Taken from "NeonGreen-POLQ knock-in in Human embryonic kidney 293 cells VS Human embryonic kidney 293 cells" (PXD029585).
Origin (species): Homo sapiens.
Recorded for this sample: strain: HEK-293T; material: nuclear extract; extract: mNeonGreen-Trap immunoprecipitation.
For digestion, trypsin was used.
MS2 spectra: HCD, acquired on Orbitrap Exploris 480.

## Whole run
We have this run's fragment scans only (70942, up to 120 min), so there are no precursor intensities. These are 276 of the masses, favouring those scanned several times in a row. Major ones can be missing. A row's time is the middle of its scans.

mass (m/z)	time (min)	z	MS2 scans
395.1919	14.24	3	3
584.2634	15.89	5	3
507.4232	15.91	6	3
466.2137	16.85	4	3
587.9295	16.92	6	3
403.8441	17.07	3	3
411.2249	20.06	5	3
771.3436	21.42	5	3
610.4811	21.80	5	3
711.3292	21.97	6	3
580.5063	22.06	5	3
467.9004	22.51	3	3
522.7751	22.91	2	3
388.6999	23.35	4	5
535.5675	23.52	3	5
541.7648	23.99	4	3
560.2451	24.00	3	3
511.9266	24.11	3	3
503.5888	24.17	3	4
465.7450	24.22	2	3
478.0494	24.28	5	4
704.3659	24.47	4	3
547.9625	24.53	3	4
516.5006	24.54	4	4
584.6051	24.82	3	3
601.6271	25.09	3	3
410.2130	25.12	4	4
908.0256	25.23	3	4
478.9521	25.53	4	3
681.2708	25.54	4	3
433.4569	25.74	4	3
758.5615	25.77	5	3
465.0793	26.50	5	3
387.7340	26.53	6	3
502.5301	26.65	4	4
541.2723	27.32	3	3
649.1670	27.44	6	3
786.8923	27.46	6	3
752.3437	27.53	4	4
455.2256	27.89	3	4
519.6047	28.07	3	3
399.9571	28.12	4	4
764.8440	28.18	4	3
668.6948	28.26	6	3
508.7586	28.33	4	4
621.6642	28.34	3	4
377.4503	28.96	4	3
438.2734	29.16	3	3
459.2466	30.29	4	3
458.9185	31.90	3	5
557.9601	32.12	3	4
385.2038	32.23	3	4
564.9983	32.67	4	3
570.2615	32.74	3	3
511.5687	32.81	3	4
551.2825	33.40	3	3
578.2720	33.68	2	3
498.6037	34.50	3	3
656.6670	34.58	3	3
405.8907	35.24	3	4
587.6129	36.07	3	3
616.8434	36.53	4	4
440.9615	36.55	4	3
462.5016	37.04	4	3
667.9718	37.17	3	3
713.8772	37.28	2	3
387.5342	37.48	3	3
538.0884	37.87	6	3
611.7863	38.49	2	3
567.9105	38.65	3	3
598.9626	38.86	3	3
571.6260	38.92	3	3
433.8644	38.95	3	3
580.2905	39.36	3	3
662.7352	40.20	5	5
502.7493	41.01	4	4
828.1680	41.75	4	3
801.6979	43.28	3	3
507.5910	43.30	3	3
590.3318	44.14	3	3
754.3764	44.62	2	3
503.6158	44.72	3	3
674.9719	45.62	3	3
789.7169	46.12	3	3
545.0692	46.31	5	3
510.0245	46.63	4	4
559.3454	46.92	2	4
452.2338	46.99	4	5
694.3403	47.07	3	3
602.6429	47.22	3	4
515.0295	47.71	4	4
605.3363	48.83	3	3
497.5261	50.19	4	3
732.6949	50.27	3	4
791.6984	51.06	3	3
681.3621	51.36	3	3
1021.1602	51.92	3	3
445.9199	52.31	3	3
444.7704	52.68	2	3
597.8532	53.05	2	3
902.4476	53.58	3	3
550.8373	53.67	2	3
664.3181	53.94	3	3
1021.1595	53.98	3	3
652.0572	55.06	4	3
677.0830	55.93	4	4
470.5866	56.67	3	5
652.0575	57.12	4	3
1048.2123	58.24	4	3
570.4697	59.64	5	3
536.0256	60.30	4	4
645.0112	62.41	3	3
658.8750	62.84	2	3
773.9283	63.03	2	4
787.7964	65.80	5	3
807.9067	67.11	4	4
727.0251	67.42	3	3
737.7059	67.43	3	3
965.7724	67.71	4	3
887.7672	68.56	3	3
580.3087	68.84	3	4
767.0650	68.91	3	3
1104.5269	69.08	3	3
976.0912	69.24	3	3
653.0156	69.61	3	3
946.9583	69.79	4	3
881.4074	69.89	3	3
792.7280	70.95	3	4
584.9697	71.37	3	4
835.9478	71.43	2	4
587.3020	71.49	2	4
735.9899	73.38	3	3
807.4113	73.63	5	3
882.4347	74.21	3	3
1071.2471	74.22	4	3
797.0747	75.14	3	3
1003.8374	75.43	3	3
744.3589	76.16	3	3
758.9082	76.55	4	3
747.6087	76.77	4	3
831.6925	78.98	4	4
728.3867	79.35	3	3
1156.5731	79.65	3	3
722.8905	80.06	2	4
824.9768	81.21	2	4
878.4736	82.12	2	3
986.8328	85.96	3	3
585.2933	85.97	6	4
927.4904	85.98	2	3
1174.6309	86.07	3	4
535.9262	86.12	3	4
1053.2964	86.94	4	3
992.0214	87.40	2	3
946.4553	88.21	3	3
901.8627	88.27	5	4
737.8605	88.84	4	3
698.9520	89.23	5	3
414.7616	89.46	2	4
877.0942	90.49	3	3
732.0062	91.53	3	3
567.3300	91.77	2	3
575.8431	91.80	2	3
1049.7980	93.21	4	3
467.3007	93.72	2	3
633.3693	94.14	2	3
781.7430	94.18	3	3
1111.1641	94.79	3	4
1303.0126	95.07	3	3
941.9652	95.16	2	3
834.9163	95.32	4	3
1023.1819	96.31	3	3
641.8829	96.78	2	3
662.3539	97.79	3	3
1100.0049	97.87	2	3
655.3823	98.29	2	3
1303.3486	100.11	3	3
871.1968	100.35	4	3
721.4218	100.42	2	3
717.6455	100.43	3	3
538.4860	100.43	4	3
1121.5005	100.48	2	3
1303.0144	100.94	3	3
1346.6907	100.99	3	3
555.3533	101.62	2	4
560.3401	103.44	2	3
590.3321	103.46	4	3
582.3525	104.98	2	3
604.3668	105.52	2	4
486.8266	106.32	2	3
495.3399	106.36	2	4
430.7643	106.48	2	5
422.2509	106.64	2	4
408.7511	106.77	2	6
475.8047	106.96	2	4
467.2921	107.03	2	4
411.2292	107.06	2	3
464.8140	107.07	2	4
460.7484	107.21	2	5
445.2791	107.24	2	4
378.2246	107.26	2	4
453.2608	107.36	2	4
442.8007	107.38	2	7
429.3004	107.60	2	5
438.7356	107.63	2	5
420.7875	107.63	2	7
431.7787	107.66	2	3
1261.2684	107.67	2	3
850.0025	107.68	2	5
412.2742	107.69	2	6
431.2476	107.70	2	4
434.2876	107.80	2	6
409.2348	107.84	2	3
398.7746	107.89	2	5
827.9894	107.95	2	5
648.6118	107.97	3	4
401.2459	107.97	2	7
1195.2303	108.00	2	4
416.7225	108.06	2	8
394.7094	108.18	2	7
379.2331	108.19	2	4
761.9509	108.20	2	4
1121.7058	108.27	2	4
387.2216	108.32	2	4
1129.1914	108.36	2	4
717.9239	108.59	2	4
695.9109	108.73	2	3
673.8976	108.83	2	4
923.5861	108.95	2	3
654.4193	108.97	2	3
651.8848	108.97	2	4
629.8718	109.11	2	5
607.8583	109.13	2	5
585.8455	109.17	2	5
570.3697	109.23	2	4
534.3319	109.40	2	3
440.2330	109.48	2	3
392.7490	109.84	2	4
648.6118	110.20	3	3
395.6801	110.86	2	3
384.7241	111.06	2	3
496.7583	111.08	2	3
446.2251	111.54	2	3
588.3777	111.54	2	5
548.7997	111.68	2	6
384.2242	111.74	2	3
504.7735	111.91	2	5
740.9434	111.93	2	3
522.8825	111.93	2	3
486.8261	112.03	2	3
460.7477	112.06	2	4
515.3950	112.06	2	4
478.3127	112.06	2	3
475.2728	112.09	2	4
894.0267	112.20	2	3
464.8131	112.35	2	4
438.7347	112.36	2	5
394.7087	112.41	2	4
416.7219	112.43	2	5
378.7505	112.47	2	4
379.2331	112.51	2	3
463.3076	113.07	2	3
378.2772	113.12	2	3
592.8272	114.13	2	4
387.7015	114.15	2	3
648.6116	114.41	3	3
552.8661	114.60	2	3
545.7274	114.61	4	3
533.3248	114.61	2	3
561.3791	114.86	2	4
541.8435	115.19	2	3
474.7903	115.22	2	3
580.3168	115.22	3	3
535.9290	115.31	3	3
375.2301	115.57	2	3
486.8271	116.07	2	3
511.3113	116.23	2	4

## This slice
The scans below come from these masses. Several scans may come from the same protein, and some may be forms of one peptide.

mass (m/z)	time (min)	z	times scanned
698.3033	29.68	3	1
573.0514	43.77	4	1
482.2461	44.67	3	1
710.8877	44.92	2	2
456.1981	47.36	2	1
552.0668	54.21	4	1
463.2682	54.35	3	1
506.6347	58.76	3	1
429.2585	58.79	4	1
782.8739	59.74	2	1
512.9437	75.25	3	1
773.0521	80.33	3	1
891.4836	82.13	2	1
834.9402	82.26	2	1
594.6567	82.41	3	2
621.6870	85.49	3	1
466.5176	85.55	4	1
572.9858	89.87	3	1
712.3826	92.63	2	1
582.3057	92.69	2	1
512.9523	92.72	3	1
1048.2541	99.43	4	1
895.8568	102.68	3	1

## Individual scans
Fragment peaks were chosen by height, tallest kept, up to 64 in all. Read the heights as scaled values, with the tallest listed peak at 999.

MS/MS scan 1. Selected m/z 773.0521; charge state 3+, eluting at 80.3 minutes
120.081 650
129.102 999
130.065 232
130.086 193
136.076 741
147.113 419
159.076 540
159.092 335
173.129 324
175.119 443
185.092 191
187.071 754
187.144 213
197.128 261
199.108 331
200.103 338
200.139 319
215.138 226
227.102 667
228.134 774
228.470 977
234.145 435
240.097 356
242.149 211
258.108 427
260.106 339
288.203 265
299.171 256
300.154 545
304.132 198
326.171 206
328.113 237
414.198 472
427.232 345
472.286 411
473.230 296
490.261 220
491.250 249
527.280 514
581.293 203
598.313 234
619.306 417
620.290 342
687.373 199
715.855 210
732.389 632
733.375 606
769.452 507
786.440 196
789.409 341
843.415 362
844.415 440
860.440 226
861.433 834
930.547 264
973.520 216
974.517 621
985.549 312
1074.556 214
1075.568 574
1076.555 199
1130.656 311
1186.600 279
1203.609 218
Call: DALNLAQMQEQTLQ(deam)LEQQSK [0.65]; or DALNLAQMQEQTLQLEQQ(deam)SK [0.20]; or DALNLAQMQEQTLQLEQ(deam)QSK [0.10]
Same sequence; the site is what is uncertain.
Protein: ATPase family AAA domain-containing protein 3A (ATAD3A, Q9NVI7) (or a close relative)
Interpreted peaks (first sequence): 147.11 [y1+ +K] | 234.15 [y2+ +S] | 490.26 [y4+ +QQ] | 619.31 [y5+ +E] | 732.39 [y6+ +L] | 861.43 [y7+ +Q(deam)] | 974.52 [y8+ +L] | 1075.57 [y9+ +T] | 1203.61 [y10+ +Q] | 187.07 [b2+ +DA] | 300.15 [b3+ +L] | 414.20 [b4+ +N] | 527.28 [b5+ +L] | 598.31 [b6+ +A] | 129.10 [y1-H2O+] | 130.09 [y1-NH3+] | 473.23 [y4-NH3+] | 843.42 [y7-H2O+] | 844.42 [y7-NH3+] | 1186.60 [y10-NH3+] | 581.29 [b6-NH3+] | 159.08 [a2+] | 299.17 [ALN internal] | 427.23 [NLAQ internal]

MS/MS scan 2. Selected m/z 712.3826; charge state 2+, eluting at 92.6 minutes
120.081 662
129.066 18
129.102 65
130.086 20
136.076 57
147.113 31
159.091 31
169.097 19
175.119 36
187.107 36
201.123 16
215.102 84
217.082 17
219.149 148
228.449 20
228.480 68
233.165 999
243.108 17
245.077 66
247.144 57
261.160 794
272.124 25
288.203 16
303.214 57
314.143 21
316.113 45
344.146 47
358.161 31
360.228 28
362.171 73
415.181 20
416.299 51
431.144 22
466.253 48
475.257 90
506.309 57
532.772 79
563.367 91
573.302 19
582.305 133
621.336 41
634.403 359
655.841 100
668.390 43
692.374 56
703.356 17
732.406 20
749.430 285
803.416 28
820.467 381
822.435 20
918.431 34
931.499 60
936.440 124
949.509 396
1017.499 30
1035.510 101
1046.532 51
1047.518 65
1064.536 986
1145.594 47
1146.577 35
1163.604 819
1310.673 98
Call: LFVDEADAFLRK [0.99]
Protein: ATPase family AAA domain-containing protein 3A (ATAD3A, Q9NVI7) (or a close relative)
Interpreted peaks: 147.11 [y1+ +K] | 303.21 [y2+ +R] | 416.30 [y3+ +L] | 563.37 [y4+ +F] | 634.40 [y5+ +A] | 749.43 [y6+ +D] | 820.47 [y7+ +A] | 949.51 [y8+ +E] | 1064.54 [y9+ +D] | 532.77 [y9++] | 1163.60 [y10+ +V] | 582.31 [y10++] | 1310.67 [y11+ +F] | 655.84 [y11++] | 261.16 [b2+ +LF] | 360.23 [b3+ +V] | 475.26 [b4+ +D] | 129.10 [y1-H2O+] | 130.09 [y1-NH3+] | 732.41 [y6-NH3+] | 931.50 [y8-H2O+] | 466.25 [y8-H2O++] | 1046.53 [y9-H2O+] | 1047.52 [y9-NH3+] | 1145.59 [y10-H2O+] | 1146.58 [y10-NH3+] | 573.30 [y10-H2O++] | 233.17 [a2+] | 187.11 [VD-CO internal] | 215.10 [VD internal] | 217.08 [DE-CO internal] | 219.15 [FV-CO internal] | 245.08 [DE internal] | 247.14 [FV internal] | 316.11 [DEA internal] | 344.15 [VDE internal] | 362.17 [FVD internal] | 415.18 [VDEA internal] | 431.14 [DEAD internal] | 120.08 [imm. F]

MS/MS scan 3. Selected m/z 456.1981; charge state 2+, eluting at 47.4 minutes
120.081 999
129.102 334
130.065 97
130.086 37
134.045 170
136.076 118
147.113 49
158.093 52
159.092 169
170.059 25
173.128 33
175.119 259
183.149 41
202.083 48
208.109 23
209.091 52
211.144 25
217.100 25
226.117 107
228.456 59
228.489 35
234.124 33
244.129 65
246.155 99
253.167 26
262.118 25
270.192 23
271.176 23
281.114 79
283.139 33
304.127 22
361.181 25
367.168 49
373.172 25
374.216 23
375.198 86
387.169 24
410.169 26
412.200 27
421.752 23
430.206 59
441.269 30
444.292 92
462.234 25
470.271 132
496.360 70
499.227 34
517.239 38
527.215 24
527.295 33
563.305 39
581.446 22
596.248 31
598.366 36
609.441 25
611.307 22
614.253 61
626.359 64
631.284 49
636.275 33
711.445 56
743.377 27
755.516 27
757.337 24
Call: DKWSNFD [0.95]
Protein: ATPase family AAA domain-containing protein 3A (ATAD3A, Q9NVI7) (or a close relative)
Interpreted peaks: 134.05 [y1+ +D] | 281.11 [y2+ +F] | 244.13 [b2+ +DK] | 430.21 [b3+ +W] | 517.24 [b4+ +S] | 631.28 [b5+ +N] | 226.12 [b2-H2O+] | 412.20 [b3-H2O+] | 499.23 [b4-H2O+] | 614.25 [b5-NH3+] | 202.08 [SN internal] | 234.12 [NF-CO internal] | 262.12 [NF internal] | 120.08 [imm. F] | 159.09 [imm. W]

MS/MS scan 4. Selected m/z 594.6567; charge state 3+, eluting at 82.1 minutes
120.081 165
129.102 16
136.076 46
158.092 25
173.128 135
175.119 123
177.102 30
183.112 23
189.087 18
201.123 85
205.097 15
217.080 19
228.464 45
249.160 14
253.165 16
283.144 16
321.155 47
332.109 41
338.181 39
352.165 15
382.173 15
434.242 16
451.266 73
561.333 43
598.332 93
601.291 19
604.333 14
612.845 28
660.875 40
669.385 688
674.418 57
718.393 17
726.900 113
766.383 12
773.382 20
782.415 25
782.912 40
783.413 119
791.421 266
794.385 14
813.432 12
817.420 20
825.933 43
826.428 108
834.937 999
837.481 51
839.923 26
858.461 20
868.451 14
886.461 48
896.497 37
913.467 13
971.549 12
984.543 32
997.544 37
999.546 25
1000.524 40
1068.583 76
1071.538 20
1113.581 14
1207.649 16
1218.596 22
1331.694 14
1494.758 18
Call: ISEDLRATLNAFLYR [0.99]
Protein: ATPase family AAA domain-containing protein 3A (ATAD3A, Q9NVI7) (or a close relative)
Interpreted peaks: 175.12 [y1+ +R] | 338.18 [y2+ +Y] | 451.27 [y3+ +L] | 598.33 [y4+ +F] | 783.41 [y6+ +NA] | 896.50 [y7+ +L] | 997.54 [y8+ +T] | 1068.58 [y9+ +A] | 612.85 [y10++ +R] | 726.90 [y12++ +DL] | 791.42 [y13++ +E] | 834.94 [y14++ +S] | 201.12 [b2+ +IS] | 886.46 [b8+] | 999.55 [b9+ +L] | 1113.58 [b10+ +N] | 1331.69 [b12+ +AF] | 158.09 [y1-NH3+] | 321.16 [y2-NH3+] | 434.24 [y3-NH3+] | 766.38 [y6-NH3+] | 1207.65 [y10-NH3+] | 604.33 [y10-NH3++] | 660.88 [y11-NH3++] | 718.39 [y12-NH3++] | 782.42 [y13-H2O++] | 782.91 [y13-NH3++] | 825.93 [y14-H2O++] | 826.43 [y14-NH3++] | 183.11 [b2-H2O+] | 868.45 [b8-H2O+] | 173.13 [a2+] | 858.46 [a8+] | 971.55 [a9+] | 189.09 [SE-CO internal] | 217.08 [SE internal] | 332.11 [SED internal] | 120.08 [imm. F] | 136.08 [imm. Y]
Probably co-isolated: GFFYLSSVLR, charge 2, m/z 594.82; its peaks: 205.10 [b2+] | 352.17 [b3+] | 561.33 [y5+] | 674.42 [y6+] | 837.48 [y7+] | 984.54 [y8+]

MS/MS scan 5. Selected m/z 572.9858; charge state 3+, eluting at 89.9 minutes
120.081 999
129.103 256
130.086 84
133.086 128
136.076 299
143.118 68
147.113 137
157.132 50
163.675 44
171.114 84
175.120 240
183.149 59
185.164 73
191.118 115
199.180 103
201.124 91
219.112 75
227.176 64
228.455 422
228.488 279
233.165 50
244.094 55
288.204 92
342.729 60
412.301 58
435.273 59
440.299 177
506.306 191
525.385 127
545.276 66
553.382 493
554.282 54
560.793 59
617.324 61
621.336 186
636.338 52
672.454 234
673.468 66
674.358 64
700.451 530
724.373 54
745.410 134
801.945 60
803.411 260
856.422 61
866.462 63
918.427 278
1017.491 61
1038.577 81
Call: RGLLLFVDE(-h2o)ADAFLR [0.55]; or RGLLLFVDEAD(-h2o)AFLR [0.15]; or RGLLLFVD(-h2o)EADAFLR [0.15]
Same sequence; the site is what is uncertain.
Protein: ATPase family AAA domain-containing protein 3A (ATAD3A, Q9NVI7) (or a close relative), if the peptide is right
Interpreted peaks (first sequence): 175.12 [y1+ +R] | 288.20 [y2+ +L] | 435.27 [y3+ +F] | 506.31 [y4+ +A] | 621.34 [y5+ +D] | 803.41 [y7+ +E(-h2o)A] | 918.43 [y8+ +D] | 1017.49 [y9+ +V] | 440.30 [b4+] | 553.38 [b5+ +L] | 700.45 [b6+ +F] | 674.36 [y6-H2O+] | 412.30 [a4+] | 525.39 [a5+] | 672.45 [a6+] | 143.12 [GL-CO internal] | 171.11 [GL internal] | 191.12 [AF-CO internal] | 199.18 [LL-CO internal] | 219.11 [AF internal] | 227.18 [LL internal] | 120.08 [imm. F]

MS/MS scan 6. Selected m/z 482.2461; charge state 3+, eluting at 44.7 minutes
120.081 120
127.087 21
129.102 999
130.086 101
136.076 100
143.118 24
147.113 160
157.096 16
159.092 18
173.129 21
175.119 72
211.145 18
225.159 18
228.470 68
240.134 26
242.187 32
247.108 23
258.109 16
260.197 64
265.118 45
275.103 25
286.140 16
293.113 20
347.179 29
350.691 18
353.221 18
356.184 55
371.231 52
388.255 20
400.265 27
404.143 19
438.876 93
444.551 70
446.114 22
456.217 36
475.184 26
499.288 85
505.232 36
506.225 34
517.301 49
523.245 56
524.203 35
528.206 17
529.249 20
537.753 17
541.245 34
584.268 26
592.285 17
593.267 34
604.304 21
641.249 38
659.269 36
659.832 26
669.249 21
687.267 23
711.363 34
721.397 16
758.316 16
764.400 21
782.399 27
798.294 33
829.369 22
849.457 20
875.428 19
Call: unidentified

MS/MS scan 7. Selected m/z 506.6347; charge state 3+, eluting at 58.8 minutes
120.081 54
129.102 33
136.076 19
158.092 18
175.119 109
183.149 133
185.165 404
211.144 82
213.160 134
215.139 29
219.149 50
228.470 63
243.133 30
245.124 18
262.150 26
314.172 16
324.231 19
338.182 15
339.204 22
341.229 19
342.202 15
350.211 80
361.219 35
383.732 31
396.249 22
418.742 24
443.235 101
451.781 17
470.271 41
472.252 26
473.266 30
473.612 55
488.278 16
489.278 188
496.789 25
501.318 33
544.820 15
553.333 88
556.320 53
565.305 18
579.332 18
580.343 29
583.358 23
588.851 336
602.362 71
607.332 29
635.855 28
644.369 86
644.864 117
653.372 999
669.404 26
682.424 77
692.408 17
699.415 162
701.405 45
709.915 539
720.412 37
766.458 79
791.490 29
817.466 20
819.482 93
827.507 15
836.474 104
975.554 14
Call: VLEALRHPIQVSR [0.99]
Protein: ATPase family AAA domain-containing protein 3A (ATAD3A, Q9NVI7) (or a close relative)
Interpreted peaks: 175.12 [y1+ +R] | 262.15 [y2+ +S] | 361.22 [y3+ +V] | 489.28 [y4+ +Q] | 602.36 [y5+ +I] | 699.42 [y6+ +P] | 350.21 [y6++] | 836.47 [y7+ +H] | 418.74 [y7++] | 496.79 [y8++ +R] | 553.33 [y9++ +L] | 588.85 [y10++ +A] | 653.37 [y11++ +E] | 709.92 [y12++ +L] | 473.61 [y12+++] | 213.16 [b2+ +VL] | 342.20 [b3+ +E] | 682.42 [b6+ +ALR] | 819.48 [b7+ +H] | 158.09 [y1-NH3+] | 245.12 [y2-NH3+] | 472.25 [y4-NH3+] | 975.55 [y8-NH3+] | 488.28 [y8-NH3++] | 544.82 [y9-NH3++] | 580.34 [y10-NH3++] | 644.37 [y11-H2O++] | 644.86 [y11-NH3++] | 701.41 [y12-NH3++] | 185.17 [a2+] | 791.49 [a7+] | 183.15 [PI-CO internal] | 211.14 [PI internal] | 215.14 [LE-CO internal] | 243.13 [LE internal] | 314.17 [LEA internal] | 339.20 [PIQ internal] | 341.23 [ALR internal] | 470.27 [EALR internal]

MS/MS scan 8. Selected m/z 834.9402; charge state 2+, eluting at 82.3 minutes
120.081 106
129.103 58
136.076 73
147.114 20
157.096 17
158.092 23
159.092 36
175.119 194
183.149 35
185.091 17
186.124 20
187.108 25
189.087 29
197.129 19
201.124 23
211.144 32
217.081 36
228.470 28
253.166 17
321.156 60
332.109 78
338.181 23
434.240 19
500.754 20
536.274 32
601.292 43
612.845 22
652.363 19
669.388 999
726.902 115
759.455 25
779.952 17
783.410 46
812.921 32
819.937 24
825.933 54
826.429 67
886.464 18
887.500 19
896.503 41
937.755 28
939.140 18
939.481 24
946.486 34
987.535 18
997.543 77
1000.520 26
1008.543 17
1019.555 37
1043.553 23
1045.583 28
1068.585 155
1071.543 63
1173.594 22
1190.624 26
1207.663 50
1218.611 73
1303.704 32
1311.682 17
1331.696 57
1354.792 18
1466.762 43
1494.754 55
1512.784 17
Against scan 4, this peptide measures about 113.08 Da lighter. Shared peaks include that scan's y1+, y2+, y6+, y7+, y8+, y9+, y10++ and y12++. Moved by the same mass: that scan's b9+ to 886.46 (b8+ here), b12+ to 1218.61 (b11+ here).
Call: SEDLRATLNAFLYR [0.99]
Protein: ATPase family AAA domain-containing protein 3A (ATAD3A, Q9NVI7) (or a close relative)
Interpreted peaks: 175.12 [y1+ +R] | 338.18 [y2+ +Y] | 783.41 [y6+] | 896.50 [y7+ +L] | 997.54 [y8+ +T] | 1068.59 [y9+ +A] | 612.85 [y10++ +R] | 669.39 [y11++ +L] | 726.90 [y12++ +D] | 217.08 [b2+ +SE] | 332.11 [b3+ +D] | 601.29 [b5+ +LR] | 886.46 [b8+ +ATL] | 500.75 [b9++ +N] | 1071.54 [b10+ +A] | 536.27 [b10++] | 1218.61 [b11+ +F] | 1331.70 [b12+ +L] | 1494.75 [b13+ +Y] | 158.09 [y1-NH3+] | 321.16 [y2-NH3+] | 434.24 [y3-NH3+] | 1207.66 [y10-NH3+] | 189.09 [a2+] | 1043.55 [a10+] | 1190.62 [a11+] | 1303.70 [a12+] | 1466.76 [a13+] | 825.93 [parent-H2O++] | 826.43 [parent-NH3++] | 120.08 [imm. F] | 136.08 [imm. Y]

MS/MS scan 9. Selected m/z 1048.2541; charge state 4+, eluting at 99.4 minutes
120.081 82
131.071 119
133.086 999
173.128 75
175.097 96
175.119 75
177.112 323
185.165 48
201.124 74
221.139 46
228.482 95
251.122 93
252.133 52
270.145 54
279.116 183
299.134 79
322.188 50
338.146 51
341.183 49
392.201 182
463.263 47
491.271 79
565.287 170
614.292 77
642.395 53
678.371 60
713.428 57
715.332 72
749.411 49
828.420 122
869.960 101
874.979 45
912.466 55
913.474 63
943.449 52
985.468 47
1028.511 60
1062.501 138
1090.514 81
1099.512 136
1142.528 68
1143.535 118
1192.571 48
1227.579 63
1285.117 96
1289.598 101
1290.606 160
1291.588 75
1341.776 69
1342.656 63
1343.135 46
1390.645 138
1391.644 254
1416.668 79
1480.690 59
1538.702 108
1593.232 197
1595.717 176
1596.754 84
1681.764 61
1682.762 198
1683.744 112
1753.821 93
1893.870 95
Call: FMLVLASNQPEQFDWAINDRINEMVHFDLPGQEER picked at isotope +1 [0.70]; or FMLVLASNQPEQFDWAIN(deam)DRINEMVHFDLPGQEER [0.10]
The extra dalton could be deamidation or an isotope peak.
Protein: ATPase family AAA domain-containing protein 3A (ATAD3A, Q9NVI7)
Interpreted peaks (first sequence): 175.12 [y1+ +R] | 715.33 [y6+] | 828.42 [y7+ +L] | 943.45 [y8+ +D] | 1090.51 [y9+ +F] | 1227.58 [y10+ +H] | 614.29 [y10++] | 985.47 [y16++] | 1285.12 [y21++] | 1593.23 [y26++] | 1062.50 [y26+++] | 279.12 [b2+ +FM] | 392.20 [b3+ +L] | 491.27 [b4+ +V] | 1682.76 [y14-H2O+] | 1683.74 [y14-NH3+] | 251.12 [a2+] | 120.08 [imm. F]

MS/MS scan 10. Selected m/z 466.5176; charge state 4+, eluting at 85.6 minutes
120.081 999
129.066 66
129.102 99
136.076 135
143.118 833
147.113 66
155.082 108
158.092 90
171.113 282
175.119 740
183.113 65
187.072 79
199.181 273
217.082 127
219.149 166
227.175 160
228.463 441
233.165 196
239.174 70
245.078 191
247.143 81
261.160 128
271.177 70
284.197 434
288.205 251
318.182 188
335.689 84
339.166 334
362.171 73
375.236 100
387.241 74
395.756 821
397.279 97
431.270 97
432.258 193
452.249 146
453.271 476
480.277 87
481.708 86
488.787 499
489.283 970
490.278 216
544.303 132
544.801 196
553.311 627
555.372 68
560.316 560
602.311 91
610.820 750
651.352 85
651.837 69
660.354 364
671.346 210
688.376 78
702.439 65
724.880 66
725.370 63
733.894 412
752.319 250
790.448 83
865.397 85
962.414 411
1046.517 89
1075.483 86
Call: GLLLFVDEADAFLRKR [0.99]
Protein: ATPase family AAA domain-containing protein 3A (ATAD3A, Q9NVI7) (or a close relative)
Interpreted peaks: 175.12 [y1+ +R] | 395.76 [y6++] | 453.27 [y7++ +D] | 488.79 [y8++ +A] | 553.31 [y9++ +E] | 610.82 [y10++ +D] | 660.35 [y11++ +V] | 733.89 [y12++ +F] | 171.11 [b2+ +GL] | 284.20 [b3+ +L] | 397.28 [b4+ +L] | 158.09 [y1-NH3+] | 555.37 [y4-NH3+] | 702.44 [y5-NH3+] | 387.24 [y6-NH3++] | 480.28 [y8-NH3++] | 544.30 [y9-H2O++] | 544.80 [y9-NH3++] | 602.31 [y10-NH3++] | 651.35 [y11-H2O++] | 651.84 [y11-NH3++] | 724.88 [y12-H2O++] | 725.37 [y12-NH3++] | 143.12 [a2+] | 187.07 [AD internal] | 199.18 [LL-CO internal] | 217.08 [DE-CO internal] | 219.15 [FV-CO internal] | 227.18 [LL internal] | 233.17 [LF-CO internal] | 245.08 [DE internal] | 247.14 [FV internal] | 261.16 [LF internal] | 362.17 [FVD internal] | 120.08 [imm. F]

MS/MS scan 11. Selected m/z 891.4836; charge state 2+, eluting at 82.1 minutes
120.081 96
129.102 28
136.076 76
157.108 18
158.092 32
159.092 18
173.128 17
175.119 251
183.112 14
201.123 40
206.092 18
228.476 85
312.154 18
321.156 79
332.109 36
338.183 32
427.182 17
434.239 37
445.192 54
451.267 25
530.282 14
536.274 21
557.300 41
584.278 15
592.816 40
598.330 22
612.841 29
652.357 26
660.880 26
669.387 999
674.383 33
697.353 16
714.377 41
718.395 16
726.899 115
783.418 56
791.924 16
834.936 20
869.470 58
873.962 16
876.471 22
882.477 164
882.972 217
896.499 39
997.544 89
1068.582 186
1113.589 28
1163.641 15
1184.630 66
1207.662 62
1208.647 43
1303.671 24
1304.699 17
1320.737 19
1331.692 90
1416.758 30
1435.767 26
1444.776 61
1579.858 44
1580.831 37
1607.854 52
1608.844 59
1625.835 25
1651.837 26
The same neutral mass as scan 4, at another charge and at about the same time. Recurring here: that scan's y4+, y6+, y7+, y8+, y9+, y10++, y12++ and y14++.
Call: ISEDLRATLNAFLYR [0.99]
Protein: ATPase family AAA domain-containing protein 3A (ATAD3A, Q9NVI7) (or a close relative)
Interpreted peaks: 175.12 [y1+ +R] | 338.18 [y2+ +Y] | 451.27 [y3+ +L] | 598.33 [y4+ +F] | 783.42 [y6+ +NA] | 896.50 [y7+ +L] | 997.54 [y8+ +T] | 1068.58 [y9+ +A] | 612.84 [y10++ +R] | 669.39 [y11++ +L] | 726.90 [y12++ +D] | 834.94 [y14++ +SE] | 201.12 [b2+ +IS] | 445.19 [b4+ +ED] | 714.38 [b6+ +LR] | 1113.59 [b10+] | 557.30 [b10++] | 1184.63 [b11+ +A] | 592.82 [b11++] | 1331.69 [b12+ +F] | 1444.78 [b13+ +L] | 1607.85 [b14+ +Y] | 157.11 [y1-H2O+] | 158.09 [y1-NH3+] | 321.16 [y2-NH3+] | 434.24 [y3-NH3+] | 1207.66 [y10-NH3+] | 1320.74 [y11-NH3+] | 660.88 [y11-NH3++] | 1435.77 [y12-NH3+] | 718.40 [y12-NH3++] | 1651.84 [y14-NH3+] | 183.11 [b2-H2O+] | 312.15 [b3-H2O+] | 427.18 [b4-H2O+] | 697.35 [b6-NH3+] | 173.13 [a2+] | 882.48 [parent-H2O++] | 882.97 [parent-NH3++] | 332.11 [SED internal] | 120.08 [imm. F] | 136.08 [imm. Y] | 1608.84 [b14+ 13C]

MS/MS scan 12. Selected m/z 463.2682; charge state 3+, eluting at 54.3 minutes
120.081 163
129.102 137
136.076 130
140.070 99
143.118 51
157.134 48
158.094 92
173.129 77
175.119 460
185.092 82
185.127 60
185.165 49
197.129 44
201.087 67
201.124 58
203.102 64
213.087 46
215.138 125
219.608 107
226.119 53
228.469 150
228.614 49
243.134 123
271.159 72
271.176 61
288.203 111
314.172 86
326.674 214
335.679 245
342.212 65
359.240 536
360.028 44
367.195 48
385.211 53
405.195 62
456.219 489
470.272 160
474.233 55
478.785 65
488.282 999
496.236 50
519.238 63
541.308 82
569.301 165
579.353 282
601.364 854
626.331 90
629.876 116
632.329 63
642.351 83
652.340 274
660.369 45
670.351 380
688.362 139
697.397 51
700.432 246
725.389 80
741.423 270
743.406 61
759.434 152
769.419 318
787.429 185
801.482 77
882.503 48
Call: ETSRITVLEALR [0.99]
Protein: ATPase family AAA domain-containing protein 3A (ATAD3A, Q9NVI7) (or a close relative)
Interpreted peaks: 175.12 [y1+ +R] | 288.20 [y2+ +L] | 359.24 [y3+ +A] | 488.28 [y4+ +E] | 601.36 [y5+ +L] | 700.43 [y6+ +V] | 801.48 [y7+ +T] | 579.35 [y10++ +SRI] | 629.88 [y11++ +T] | 474.23 [b4+] | 688.36 [b6+ +IT] | 787.43 [b7+ +V] | 158.09 [y1-NH3+] | 271.18 [y2-NH3+] | 342.21 [y3-NH3+] | 470.27 [y4-H2O+] | 213.09 [b2-H2O+] | 456.22 [b4-H2O+] | 228.61 [b4-H2O++] | 569.30 [b5-H2O+] | 670.35 [b6-H2O+] | 335.68 [b6-H2O++] | 769.42 [b7-H2O+] | 385.21 [b7-H2O++] | 882.50 [b8-H2O+] | 203.10 [a2+] | 660.37 [a6+] | 759.43 [a7+] | 157.13 [AL-CO internal] | 173.13 [TV-CO internal] | 185.13 [AL internal] | 197.13 [IT-H2O internal] | 201.09 [EA internal] | 201.12 [TV internal] | 215.14 [IT internal] | 243.13 [LE internal] | 314.17 [LEA internal]

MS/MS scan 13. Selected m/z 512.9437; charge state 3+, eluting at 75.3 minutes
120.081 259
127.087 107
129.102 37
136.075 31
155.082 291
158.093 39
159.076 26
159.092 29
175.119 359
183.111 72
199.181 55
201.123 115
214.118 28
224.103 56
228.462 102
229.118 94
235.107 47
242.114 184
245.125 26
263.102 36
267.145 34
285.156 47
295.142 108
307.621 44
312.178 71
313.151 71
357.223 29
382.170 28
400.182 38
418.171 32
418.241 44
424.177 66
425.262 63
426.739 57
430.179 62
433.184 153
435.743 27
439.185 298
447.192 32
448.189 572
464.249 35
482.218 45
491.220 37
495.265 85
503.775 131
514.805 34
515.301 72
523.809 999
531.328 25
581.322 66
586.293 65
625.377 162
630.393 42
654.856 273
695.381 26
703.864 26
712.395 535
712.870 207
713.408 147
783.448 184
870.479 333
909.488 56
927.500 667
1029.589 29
Call: LDFDPYRVLGVSR [0.99]
Protein: DnaJ homolog subfamily C member 16 (DNAJC16, Q9Y2G8)
Interpreted peaks: 175.12 [y1+ +R] | 418.24 [y4+ +GVS] | 531.33 [y5+ +L] | 630.39 [y6+ +V] | 523.81 [y9++ +PYR] | 581.32 [y10++ +D] | 654.86 [y11++ +F] | 229.12 [b2+ +LD] | 158.09 [y1-NH3+] | 245.13 [y2-NH3+] | 1029.59 [y9-NH3+] | 514.81 [y9-H2O++] | 201.12 [a2+] | 120.08 [imm. F] | 136.08 [imm. Y]

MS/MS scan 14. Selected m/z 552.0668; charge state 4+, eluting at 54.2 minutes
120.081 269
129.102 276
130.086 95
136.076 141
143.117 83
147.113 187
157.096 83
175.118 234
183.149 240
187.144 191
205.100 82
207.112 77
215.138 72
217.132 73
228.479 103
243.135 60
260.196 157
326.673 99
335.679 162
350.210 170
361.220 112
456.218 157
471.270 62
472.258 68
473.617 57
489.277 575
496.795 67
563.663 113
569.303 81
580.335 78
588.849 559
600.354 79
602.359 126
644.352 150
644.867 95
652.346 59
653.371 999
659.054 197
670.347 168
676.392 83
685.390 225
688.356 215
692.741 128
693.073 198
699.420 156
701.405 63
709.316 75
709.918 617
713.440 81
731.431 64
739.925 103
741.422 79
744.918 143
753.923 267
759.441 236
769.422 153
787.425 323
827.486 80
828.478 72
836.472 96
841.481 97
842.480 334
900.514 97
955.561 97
Against scan 7, this peptide measures about 687.36 Da heavier. Shared peaks include that scan's y6+, y6++, y7+, y8++, y10++, y11++, y12++ and y12+++. Moved by the same mass: scan 7's b2+ to 900.51 (b8+ here).
Call: ETSRITVLEALRHPIQVSR [0.99]
Protein: ATPase family AAA domain-containing protein 3A (ATAD3A, Q9NVI7) (or a close relative)
Interpreted peaks: 175.12 [y1+ +R] | 361.22 [y3+ +VS] | 489.28 [y4+ +Q] | 602.36 [y5+ +I] | 699.42 [y6+ +P] | 350.21 [y6++] | 836.47 [y7+ +H] | 496.80 [y8++ +R] | 588.85 [y10++ +AL] | 653.37 [y11++ +E] | 709.92 [y12++ +L] | 473.62 [y12+++] | 759.44 [y13++ +V] | 659.05 [y17+++] | 692.74 [y18+++ +T] | 688.36 [b6+] | 787.43 [b7+ +V] | 900.51 [b8+ +L] | 685.39 [b12++] | 753.92 [b13++ +H] | 471.27 [y4-H2O+] | 472.26 [y4-NH3+] | 580.34 [y10-NH3++] | 644.87 [y11-NH3++] | 701.41 [y12-NH3++] | 456.22 [b4-H2O+] | 569.30 [b5-H2O+] | 670.35 [b6-H2O+] | 335.68 [b6-H2O++] | 769.42 [b7-H2O+] | 676.39 [b12-H2O++] | 744.92 [b13-H2O++] | 187.14 [IT-CO internal] | 215.14 [IT internal] | 243.14 [LE internal] | 693.07 [y18+++ 13C]

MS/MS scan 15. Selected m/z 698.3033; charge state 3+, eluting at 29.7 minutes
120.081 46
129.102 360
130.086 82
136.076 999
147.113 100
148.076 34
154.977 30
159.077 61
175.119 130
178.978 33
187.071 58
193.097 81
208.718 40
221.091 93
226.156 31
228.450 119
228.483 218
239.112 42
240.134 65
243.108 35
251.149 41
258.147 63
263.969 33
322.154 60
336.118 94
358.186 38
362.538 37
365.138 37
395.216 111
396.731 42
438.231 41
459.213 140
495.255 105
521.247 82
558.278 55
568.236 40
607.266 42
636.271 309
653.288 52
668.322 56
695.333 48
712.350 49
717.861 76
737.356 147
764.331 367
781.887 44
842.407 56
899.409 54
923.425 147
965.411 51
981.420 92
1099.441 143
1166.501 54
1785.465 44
Call: RSNYDQYGDAGENQGYQK [0.99]
Protein: DnaJ homolog subfamily C member 16 (DNAJC16, Q9Y2G8)
Interpreted peaks: 147.11 [y1+ +K] | 438.23 [y3+ +YQ] | 495.26 [y4+ +G] | 737.36 [y6+ +NQ] | 923.43 [y8+ +GE] | 1166.50 [y11+ +GDA] | 358.19 [b3+ +RSN] | 521.25 [b4+ +Y] | 636.27 [b5+ +D] | 764.33 [b6+ +Q] | 1099.44 [b9+ +YGD] | 129.10 [y1-H2O+] | 130.09 [y1-NH3+] | 258.15 [y2-NH3+] | 159.08 [DA-CO internal] | 187.07 [DA internal] | 193.10 [YG-CO internal] | 221.09 [YG internal] | 243.11 [NQ internal] | 336.12 [YGD internal] | 136.08 [imm. Y]

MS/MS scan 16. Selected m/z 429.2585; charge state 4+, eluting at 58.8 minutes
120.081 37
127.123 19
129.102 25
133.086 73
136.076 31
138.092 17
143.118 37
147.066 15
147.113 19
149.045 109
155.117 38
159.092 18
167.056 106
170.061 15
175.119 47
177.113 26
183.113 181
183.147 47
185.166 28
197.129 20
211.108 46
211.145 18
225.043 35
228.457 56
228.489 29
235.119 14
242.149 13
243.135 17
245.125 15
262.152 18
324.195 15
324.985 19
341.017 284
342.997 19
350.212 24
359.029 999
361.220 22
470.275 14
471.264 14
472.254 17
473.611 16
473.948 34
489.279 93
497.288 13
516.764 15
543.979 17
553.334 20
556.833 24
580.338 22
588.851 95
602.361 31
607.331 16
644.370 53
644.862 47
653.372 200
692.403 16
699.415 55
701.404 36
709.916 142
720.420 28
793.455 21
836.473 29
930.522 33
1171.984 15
Relative to scan 7, the neutral mass is about 196.12 Da heavier. Recurring here: scan 7's y6+, y6++, y7+, y9++, y10++, y11++, y12++ and y12+++.
Call: IT(-h2o)VLEALRHPIQVSR [0.85]
Protein: ATPase family AAA domain-containing protein 3A (ATAD3A, Q9NVI7) (or a close relative)
Interpreted peaks: 175.12 [y1+ +R] | 262.15 [y2+ +S] | 361.22 [y3+ +V] | 489.28 [y4+ +Q] | 602.36 [y5+ +I] | 699.42 [y6+ +P] | 350.21 [y6++] | 836.47 [y7+ +H] | 553.33 [y9++ +LR] | 588.85 [y10++ +A] | 653.37 [y11++ +E] | 709.92 [y12++ +L] | 473.61 [y12+++] | 197.13 [b2+ +IT(-h2o)] | 556.83 [b10++] | 245.13 [y2-NH3+] | 471.26 [y4-H2O+] | 472.25 [y4-NH3+] | 580.34 [y10-NH3++] | 644.37 [y11-H2O++] | 644.86 [y11-NH3++] | 701.40 [y12-NH3++] | 470.28 [EALR internal]

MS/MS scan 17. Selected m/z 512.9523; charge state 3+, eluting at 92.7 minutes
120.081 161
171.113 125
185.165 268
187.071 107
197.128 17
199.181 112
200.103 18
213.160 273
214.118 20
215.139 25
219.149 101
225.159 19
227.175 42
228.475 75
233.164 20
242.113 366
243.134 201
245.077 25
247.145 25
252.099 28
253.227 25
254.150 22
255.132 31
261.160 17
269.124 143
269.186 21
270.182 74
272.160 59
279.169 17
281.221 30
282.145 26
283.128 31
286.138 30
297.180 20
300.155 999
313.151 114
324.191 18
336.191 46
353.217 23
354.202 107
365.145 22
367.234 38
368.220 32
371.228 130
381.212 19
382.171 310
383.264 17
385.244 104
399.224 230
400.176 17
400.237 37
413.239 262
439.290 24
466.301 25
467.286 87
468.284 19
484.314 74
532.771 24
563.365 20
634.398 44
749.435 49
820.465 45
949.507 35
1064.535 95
Against scan 2, this peptide measures about 113.08 Da heavier. The peaks in common include that scan's y4+, y5+, y6+, y7+, y8+, y9+ and y9++.
Call: LLFVDEADAFLRK [0.90]
Protein: ATPase family AAA domain-containing protein 3A (ATAD3A, Q9NVI7) (or a close relative)
Interpreted peaks: 563.37 [y4+] | 634.40 [y5+ +A] | 749.44 [y6+ +D] | 820.47 [y7+ +A] | 949.51 [y8+ +E] | 1064.54 [y9+ +D] | 532.77 [y9++] | 227.18 [b2+ +LL] | 199.18 [a2+] | 120.08 [imm. F]

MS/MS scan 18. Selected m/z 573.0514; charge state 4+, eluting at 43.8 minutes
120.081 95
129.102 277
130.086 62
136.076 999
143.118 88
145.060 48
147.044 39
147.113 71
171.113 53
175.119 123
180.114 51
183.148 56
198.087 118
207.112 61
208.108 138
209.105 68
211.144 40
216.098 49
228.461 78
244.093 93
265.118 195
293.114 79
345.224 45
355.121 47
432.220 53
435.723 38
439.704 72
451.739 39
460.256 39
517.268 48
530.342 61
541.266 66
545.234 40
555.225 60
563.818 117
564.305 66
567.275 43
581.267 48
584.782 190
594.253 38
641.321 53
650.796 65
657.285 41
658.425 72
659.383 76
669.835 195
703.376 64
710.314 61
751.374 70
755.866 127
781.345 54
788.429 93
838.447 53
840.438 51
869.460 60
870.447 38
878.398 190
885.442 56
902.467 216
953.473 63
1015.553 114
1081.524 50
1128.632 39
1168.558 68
Call: YEDQLKQQQLLNEENLRK [0.90]
Protein: ATPase family AAA domain-containing protein 3A (ATAD3A, Q9NVI7) (or a close relative)
Interpreted peaks: 147.11 [y1+ +K] | 530.34 [y4+ +NLR] | 659.38 [y5+ +E] | 788.43 [y6+ +E] | 902.47 [y7+ +N] | 451.74 [y7++] | 1015.55 [y8+ +L] | 1128.63 [y9+ +L] | 293.11 [b2+ +YE] | 751.37 [b12++] | 129.10 [y1-H2O+] | 130.09 [y1-NH3+] | 885.44 [y7-NH3+] | 265.12 [a2+] | 136.08 [imm. Y]
Probably co-isolated: GSAYGLSGADSYKDAVR, charge 3, m/z 572.94; its peaks: 145.06 [b2+] | 175.12 [y1+] | 216.10 [b3+] | 345.22 [y3+] | 838.45 [y7+] | 953.47 [y8+] | 1081.52 [y10+] | 1168.56 [y11+]

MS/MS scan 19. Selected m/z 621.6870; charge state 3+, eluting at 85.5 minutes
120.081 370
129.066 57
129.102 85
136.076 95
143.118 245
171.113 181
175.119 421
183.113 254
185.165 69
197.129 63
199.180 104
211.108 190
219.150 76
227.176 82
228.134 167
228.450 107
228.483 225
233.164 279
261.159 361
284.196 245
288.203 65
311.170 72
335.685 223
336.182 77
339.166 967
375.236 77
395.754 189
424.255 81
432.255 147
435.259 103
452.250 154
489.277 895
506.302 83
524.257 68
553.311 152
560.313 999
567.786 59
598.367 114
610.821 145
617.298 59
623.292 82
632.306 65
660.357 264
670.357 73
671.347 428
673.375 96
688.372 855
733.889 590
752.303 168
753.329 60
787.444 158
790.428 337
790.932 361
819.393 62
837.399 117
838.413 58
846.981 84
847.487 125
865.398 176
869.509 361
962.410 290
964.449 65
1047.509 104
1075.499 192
Same neutral mass as scan 10, at another charge and at about the same time. Shared peaks include scan 10's b2+, b3+, y1+, y6++, y9++, y10++, y11++ and y12++.
Call: GLLLFVDEADAFLRKR [0.99]
Protein: ATPase family AAA domain-containing protein 3A (ATAD3A, Q9NVI7) (or a close relative)
Interpreted peaks: 175.12 [y1+ +R] | 395.75 [y6++] | 553.31 [y9++ +EAD] | 610.82 [y10++ +D] | 660.36 [y11++ +V] | 733.89 [y12++ +F] | 790.43 [y13++ +L] | 846.98 [y14++ +L] | 171.11 [b2+ +GL] | 284.20 [b3+ +L] | 143.12 [a2+] | 120.08 [imm. F] | 790.93 [y13++ 13C] | 847.49 [y14++ 13C]

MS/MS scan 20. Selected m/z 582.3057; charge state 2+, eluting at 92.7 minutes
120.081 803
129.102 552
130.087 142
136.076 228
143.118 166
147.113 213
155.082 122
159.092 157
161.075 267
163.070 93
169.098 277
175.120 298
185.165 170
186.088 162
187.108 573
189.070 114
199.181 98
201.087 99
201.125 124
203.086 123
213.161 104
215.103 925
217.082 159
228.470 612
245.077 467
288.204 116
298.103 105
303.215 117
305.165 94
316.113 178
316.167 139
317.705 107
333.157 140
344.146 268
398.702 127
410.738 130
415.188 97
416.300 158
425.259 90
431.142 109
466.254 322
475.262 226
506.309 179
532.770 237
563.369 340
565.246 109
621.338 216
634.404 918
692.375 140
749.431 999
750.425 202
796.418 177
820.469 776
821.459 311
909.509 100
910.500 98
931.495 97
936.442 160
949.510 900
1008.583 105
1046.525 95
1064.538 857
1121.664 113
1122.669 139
Relative to scan 2, the neutral mass is about 260.15 Da lighter. Shared peaks include scan 2's y3+, y4+, y5+, y6+, y7+, y8+, y9+ and y9++. Shifted by that mass: scan 2's b4+ to 215.10 (b2+ here).
Call: VDEADAFLRK [0.99]
Protein: ATPase family AAA domain-containing protein 3A (ATAD3A, Q9NVI7) (or a close relative)
Interpreted peaks: 147.11 [y1+ +K] | 303.22 [y2+ +R] | 416.30 [y3+ +L] | 563.37 [y4+ +F] | 634.40 [y5+ +A] | 317.71 [y5++] | 749.43 [y6+ +D] | 820.47 [y7+ +A] | 410.74 [y7++] | 949.51 [y8+ +E] | 475.26 [y8++] | 1064.54 [y9+ +D] | 532.77 [y9++] | 215.10 [b2+ +VD] | 344.15 [b3+ +E] | 415.19 [b4+ +A] | 129.10 [y1-H2O+] | 130.09 [y1-NH3+] | 931.50 [y8-H2O+] | 466.25 [y8-H2O++] | 1046.53 [y9-H2O+] | 187.11 [a2+] | 201.09 [EA internal] | 217.08 [DE-CO internal] | 245.08 [DE internal] | 298.10 [DEA-H2O internal] | 316.11 [DEA internal] | 431.14 [DEAD internal] | 120.08 [imm. F]

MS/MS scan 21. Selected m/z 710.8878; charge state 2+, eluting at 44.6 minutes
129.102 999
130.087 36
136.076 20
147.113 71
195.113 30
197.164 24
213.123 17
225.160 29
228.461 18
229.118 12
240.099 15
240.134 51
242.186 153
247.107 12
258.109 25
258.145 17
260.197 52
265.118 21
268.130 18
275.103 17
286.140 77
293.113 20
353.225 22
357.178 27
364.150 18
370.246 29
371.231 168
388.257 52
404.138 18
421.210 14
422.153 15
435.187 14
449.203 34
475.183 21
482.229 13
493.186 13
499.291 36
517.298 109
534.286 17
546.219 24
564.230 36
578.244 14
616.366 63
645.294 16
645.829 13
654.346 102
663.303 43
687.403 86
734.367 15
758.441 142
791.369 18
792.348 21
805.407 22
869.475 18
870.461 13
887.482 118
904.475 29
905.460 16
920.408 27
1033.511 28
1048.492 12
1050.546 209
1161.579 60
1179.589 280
Call: LKEYEAAVEQLK [0.99]
Protein: ATPase family AAA domain-containing protein 3A (ATAD3A, Q9NVI7) (or a close relative)
Interpreted peaks: 147.11 [y1+ +K] | 260.20 [y2+ +L] | 388.26 [y3+ +Q] | 517.30 [y4+ +E] | 616.37 [y5+ +V] | 687.40 [y6+ +A] | 758.44 [y7+ +A] | 887.48 [y8+ +E] | 1050.55 [y9+ +Y] | 1179.59 [y10+ +E] | 654.35 [y11++ +K] | 242.19 [b2+ +LK] | 371.23 [b3+ +E] | 734.37 [b6+ +YEA] | 805.41 [b7+ +A] | 904.48 [b8+ +V] | 1033.51 [b9+ +E] | 1161.58 [b10+ +Q] | 129.10 [y1-H2O+] | 130.09 [y1-NH3+] | 370.25 [y3-H2O+] | 499.29 [y4-H2O+] | 869.48 [y8-H2O+] | 870.46 [y8-NH3+] | 645.83 [y11-NH3++] | 225.16 [b2-NH3+] | 229.12 [VE internal] | 240.10 [EQ-H2O internal] | 240.13 [KE-H2O internal] | 258.11 [EQ internal] | 258.15 [KE internal] | 265.12 [EY-CO internal] | 275.10 [EY-H2O internal] | 293.11 [EY internal] | 357.18 [VEQ internal] | 364.15 [YEA internal] | 421.21 [KEY internal] | 422.15 [EYE internal] | 435.19 [YEAA internal] | 136.08 [imm. Y]

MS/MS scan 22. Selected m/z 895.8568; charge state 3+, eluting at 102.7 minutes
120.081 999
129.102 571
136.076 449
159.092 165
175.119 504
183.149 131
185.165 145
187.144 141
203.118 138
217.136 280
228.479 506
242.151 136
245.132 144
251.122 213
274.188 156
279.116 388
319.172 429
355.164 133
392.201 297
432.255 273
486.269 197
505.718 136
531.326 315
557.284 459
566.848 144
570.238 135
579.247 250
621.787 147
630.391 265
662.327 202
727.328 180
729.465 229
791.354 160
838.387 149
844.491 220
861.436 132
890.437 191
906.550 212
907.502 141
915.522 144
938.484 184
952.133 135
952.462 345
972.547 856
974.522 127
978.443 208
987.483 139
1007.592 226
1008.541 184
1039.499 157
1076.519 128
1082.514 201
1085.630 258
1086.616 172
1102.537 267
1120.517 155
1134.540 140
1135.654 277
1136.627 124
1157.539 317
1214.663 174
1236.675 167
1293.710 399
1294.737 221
Call: KHPSLIPLFVFIGTGATGATLYLLR [0.90]
Protein: Cytochrome c oxidase subunit NDUFA4 (NDUFA4, O00483)
Interpreted peaks: 175.12 [y1+ +R] | 906.55 [y8+] | 1007.59 [y9+ +T] | 1135.65 [y11+ +GA] | 1236.68 [y12+ +T] | 1293.71 [y13+ +G] | 566.85 [b10++] | 120.08 [imm. F] | 136.08 [imm. Y]

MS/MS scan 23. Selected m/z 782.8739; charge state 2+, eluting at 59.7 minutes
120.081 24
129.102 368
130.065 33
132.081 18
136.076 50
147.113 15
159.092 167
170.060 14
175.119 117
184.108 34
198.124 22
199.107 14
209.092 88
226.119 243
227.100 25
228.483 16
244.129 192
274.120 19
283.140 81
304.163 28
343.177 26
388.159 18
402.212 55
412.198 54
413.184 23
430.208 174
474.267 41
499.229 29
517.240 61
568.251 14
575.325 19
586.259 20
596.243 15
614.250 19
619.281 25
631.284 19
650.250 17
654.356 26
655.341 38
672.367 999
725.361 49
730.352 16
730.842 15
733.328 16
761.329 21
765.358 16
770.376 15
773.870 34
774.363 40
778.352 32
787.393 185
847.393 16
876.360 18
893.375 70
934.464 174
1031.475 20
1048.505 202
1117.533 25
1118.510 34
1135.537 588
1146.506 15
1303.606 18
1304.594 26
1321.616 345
Against scan 3, this peptide measures about 653.35 Da heavier. Shared peaks include that scan's b2+, b3+, b4+ and b5+. Moved by the same mass: scan 3's y1+ to 787.39 (y7+ here), y2+ to 934.46 (y8+ here).
Call: DKWSNFDPTGLER [0.99]
Protein: ATPase family AAA domain-containing protein 3A (ATAD3A, Q9NVI7) (or a close relative)
Interpreted peaks: 175.12 [y1+ +R] | 304.16 [y2+ +E] | 474.27 [y4+ +GL] | 672.37 [y6+ +PT] | 787.39 [y7+ +D] | 934.46 [y8+ +F] | 1048.51 [y9+ +N] | 1135.54 [y10+ +S] | 1321.62 [y11+ +W] | 725.36 [y12++ +K] | 244.13 [b2+ +DK] | 430.21 [b3+ +W] | 517.24 [b4+ +S] | 631.28 [b5+ +N] | 778.35 [b6+ +F] | 893.38 [b7+ +D] | 654.36 [y6-H2O+] | 655.34 [y6-NH3+] | 1031.48 [y9-NH3+] | 1117.53 [y10-H2O+] | 1118.51 [y10-NH3+] | 1303.61 [y11-H2O+] | 1304.59 [y11-NH3+] | 226.12 [b2-H2O+] | 227.10 [b2-NH3+] | 412.20 [b3-H2O+] | 413.18 [b3-NH3+] | 499.23 [b4-H2O+] | 614.25 [b5-NH3+] | 761.33 [b6-NH3+] | 876.36 [b7-NH3+] | 402.21 [a3+] | 773.87 [parent-H2O++] | 774.36 [parent-NH3++] | 199.11 [PT internal] | 274.12 [WS internal] | 388.16 [WSN internal] | 120.08 [imm. F] | 159.09 [imm. W]

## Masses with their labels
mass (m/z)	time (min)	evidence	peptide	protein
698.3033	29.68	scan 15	RSNYDQYGDAGENQGYQK	DNAJC16
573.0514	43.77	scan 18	YEDQLKQQQLLNEENLRK	ATAD3A (or a close relative)
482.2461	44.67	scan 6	unassigned	-
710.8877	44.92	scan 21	LKEYEAAVEQLK	ATAD3A (or a close relative)
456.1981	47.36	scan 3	DKWSNFD	ATAD3A (or a close relative)
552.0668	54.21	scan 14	ETSRITVLEALRHPIQVSR	ATAD3A (or a close relative)
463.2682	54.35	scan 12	ETSRITVLEALR	ATAD3A (or a close relative)
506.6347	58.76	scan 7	VLEALRHPIQVSR	ATAD3A (or a close relative)
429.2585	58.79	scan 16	IT(-h2o)VLEALRHPIQVSR	ATAD3A (or a close relative)
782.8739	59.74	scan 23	DKWSNFDPTGLER	ATAD3A (or a close relative)
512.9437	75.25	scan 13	LDFDPYRVLGVSR	DNAJC16
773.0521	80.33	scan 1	DALNLAQMQEQTLQ(deam)LEQQSK (site uncertain)	ATAD3A (or a close relative)
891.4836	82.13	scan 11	ISEDLRATLNAFLYR	ATAD3A (or a close relative)
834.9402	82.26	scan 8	SEDLRATLNAFLYR	ATAD3A (or a close relative)
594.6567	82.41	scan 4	ISEDLRATLNAFLYR	ATAD3A (or a close relative)
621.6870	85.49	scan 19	GLLLFVDEADAFLRKR	ATAD3A (or a close relative)
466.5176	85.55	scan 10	GLLLFVDEADAFLRKR	ATAD3A (or a close relative)
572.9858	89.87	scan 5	RGLLLFVDE(-h2o)ADAFLR (uncertain)	ATAD3A (or a close relative), if the peptide is right
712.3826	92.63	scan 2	LFVDEADAFLRK	ATAD3A (or a close relative)
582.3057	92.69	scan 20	VDEADAFLRK	ATAD3A (or a close relative)
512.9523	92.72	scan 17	LLFVDEADAFLRK	ATAD3A (or a close relative)
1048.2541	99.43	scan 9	FMLVLASNQPEQFDWAINDRINEMVHFDLPGQEER picked at isotope +1 (uncertain)	ATAD3A
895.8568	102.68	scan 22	KHPSLIPLFVFIGTGATGATLYLLR	NDUFA4

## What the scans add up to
- Scans 1, 2, 3, 4, 7, 8, 9, 10, 11, 12, 14, 16, 17, 18, 19, 20, 21 and 23: 16 peptides of ATPase family AAA domain-containing protein 3A (ATAD3A, Q9NVI7). These scans cover residues 45-57, 73-104, 141-158, 287-305, 405-420, 425-439 and 447-481 of its 586 residues. 15 of the peptides could also come from a close relative. Scan 5 may belong here too.
- Scans 13 and 15: 2 peptides of DnaJ homolog subfamily C member 16 (DNAJC16, Q9Y2G8). These scans cover residues 26-38 and 86-103 of its 782 residues.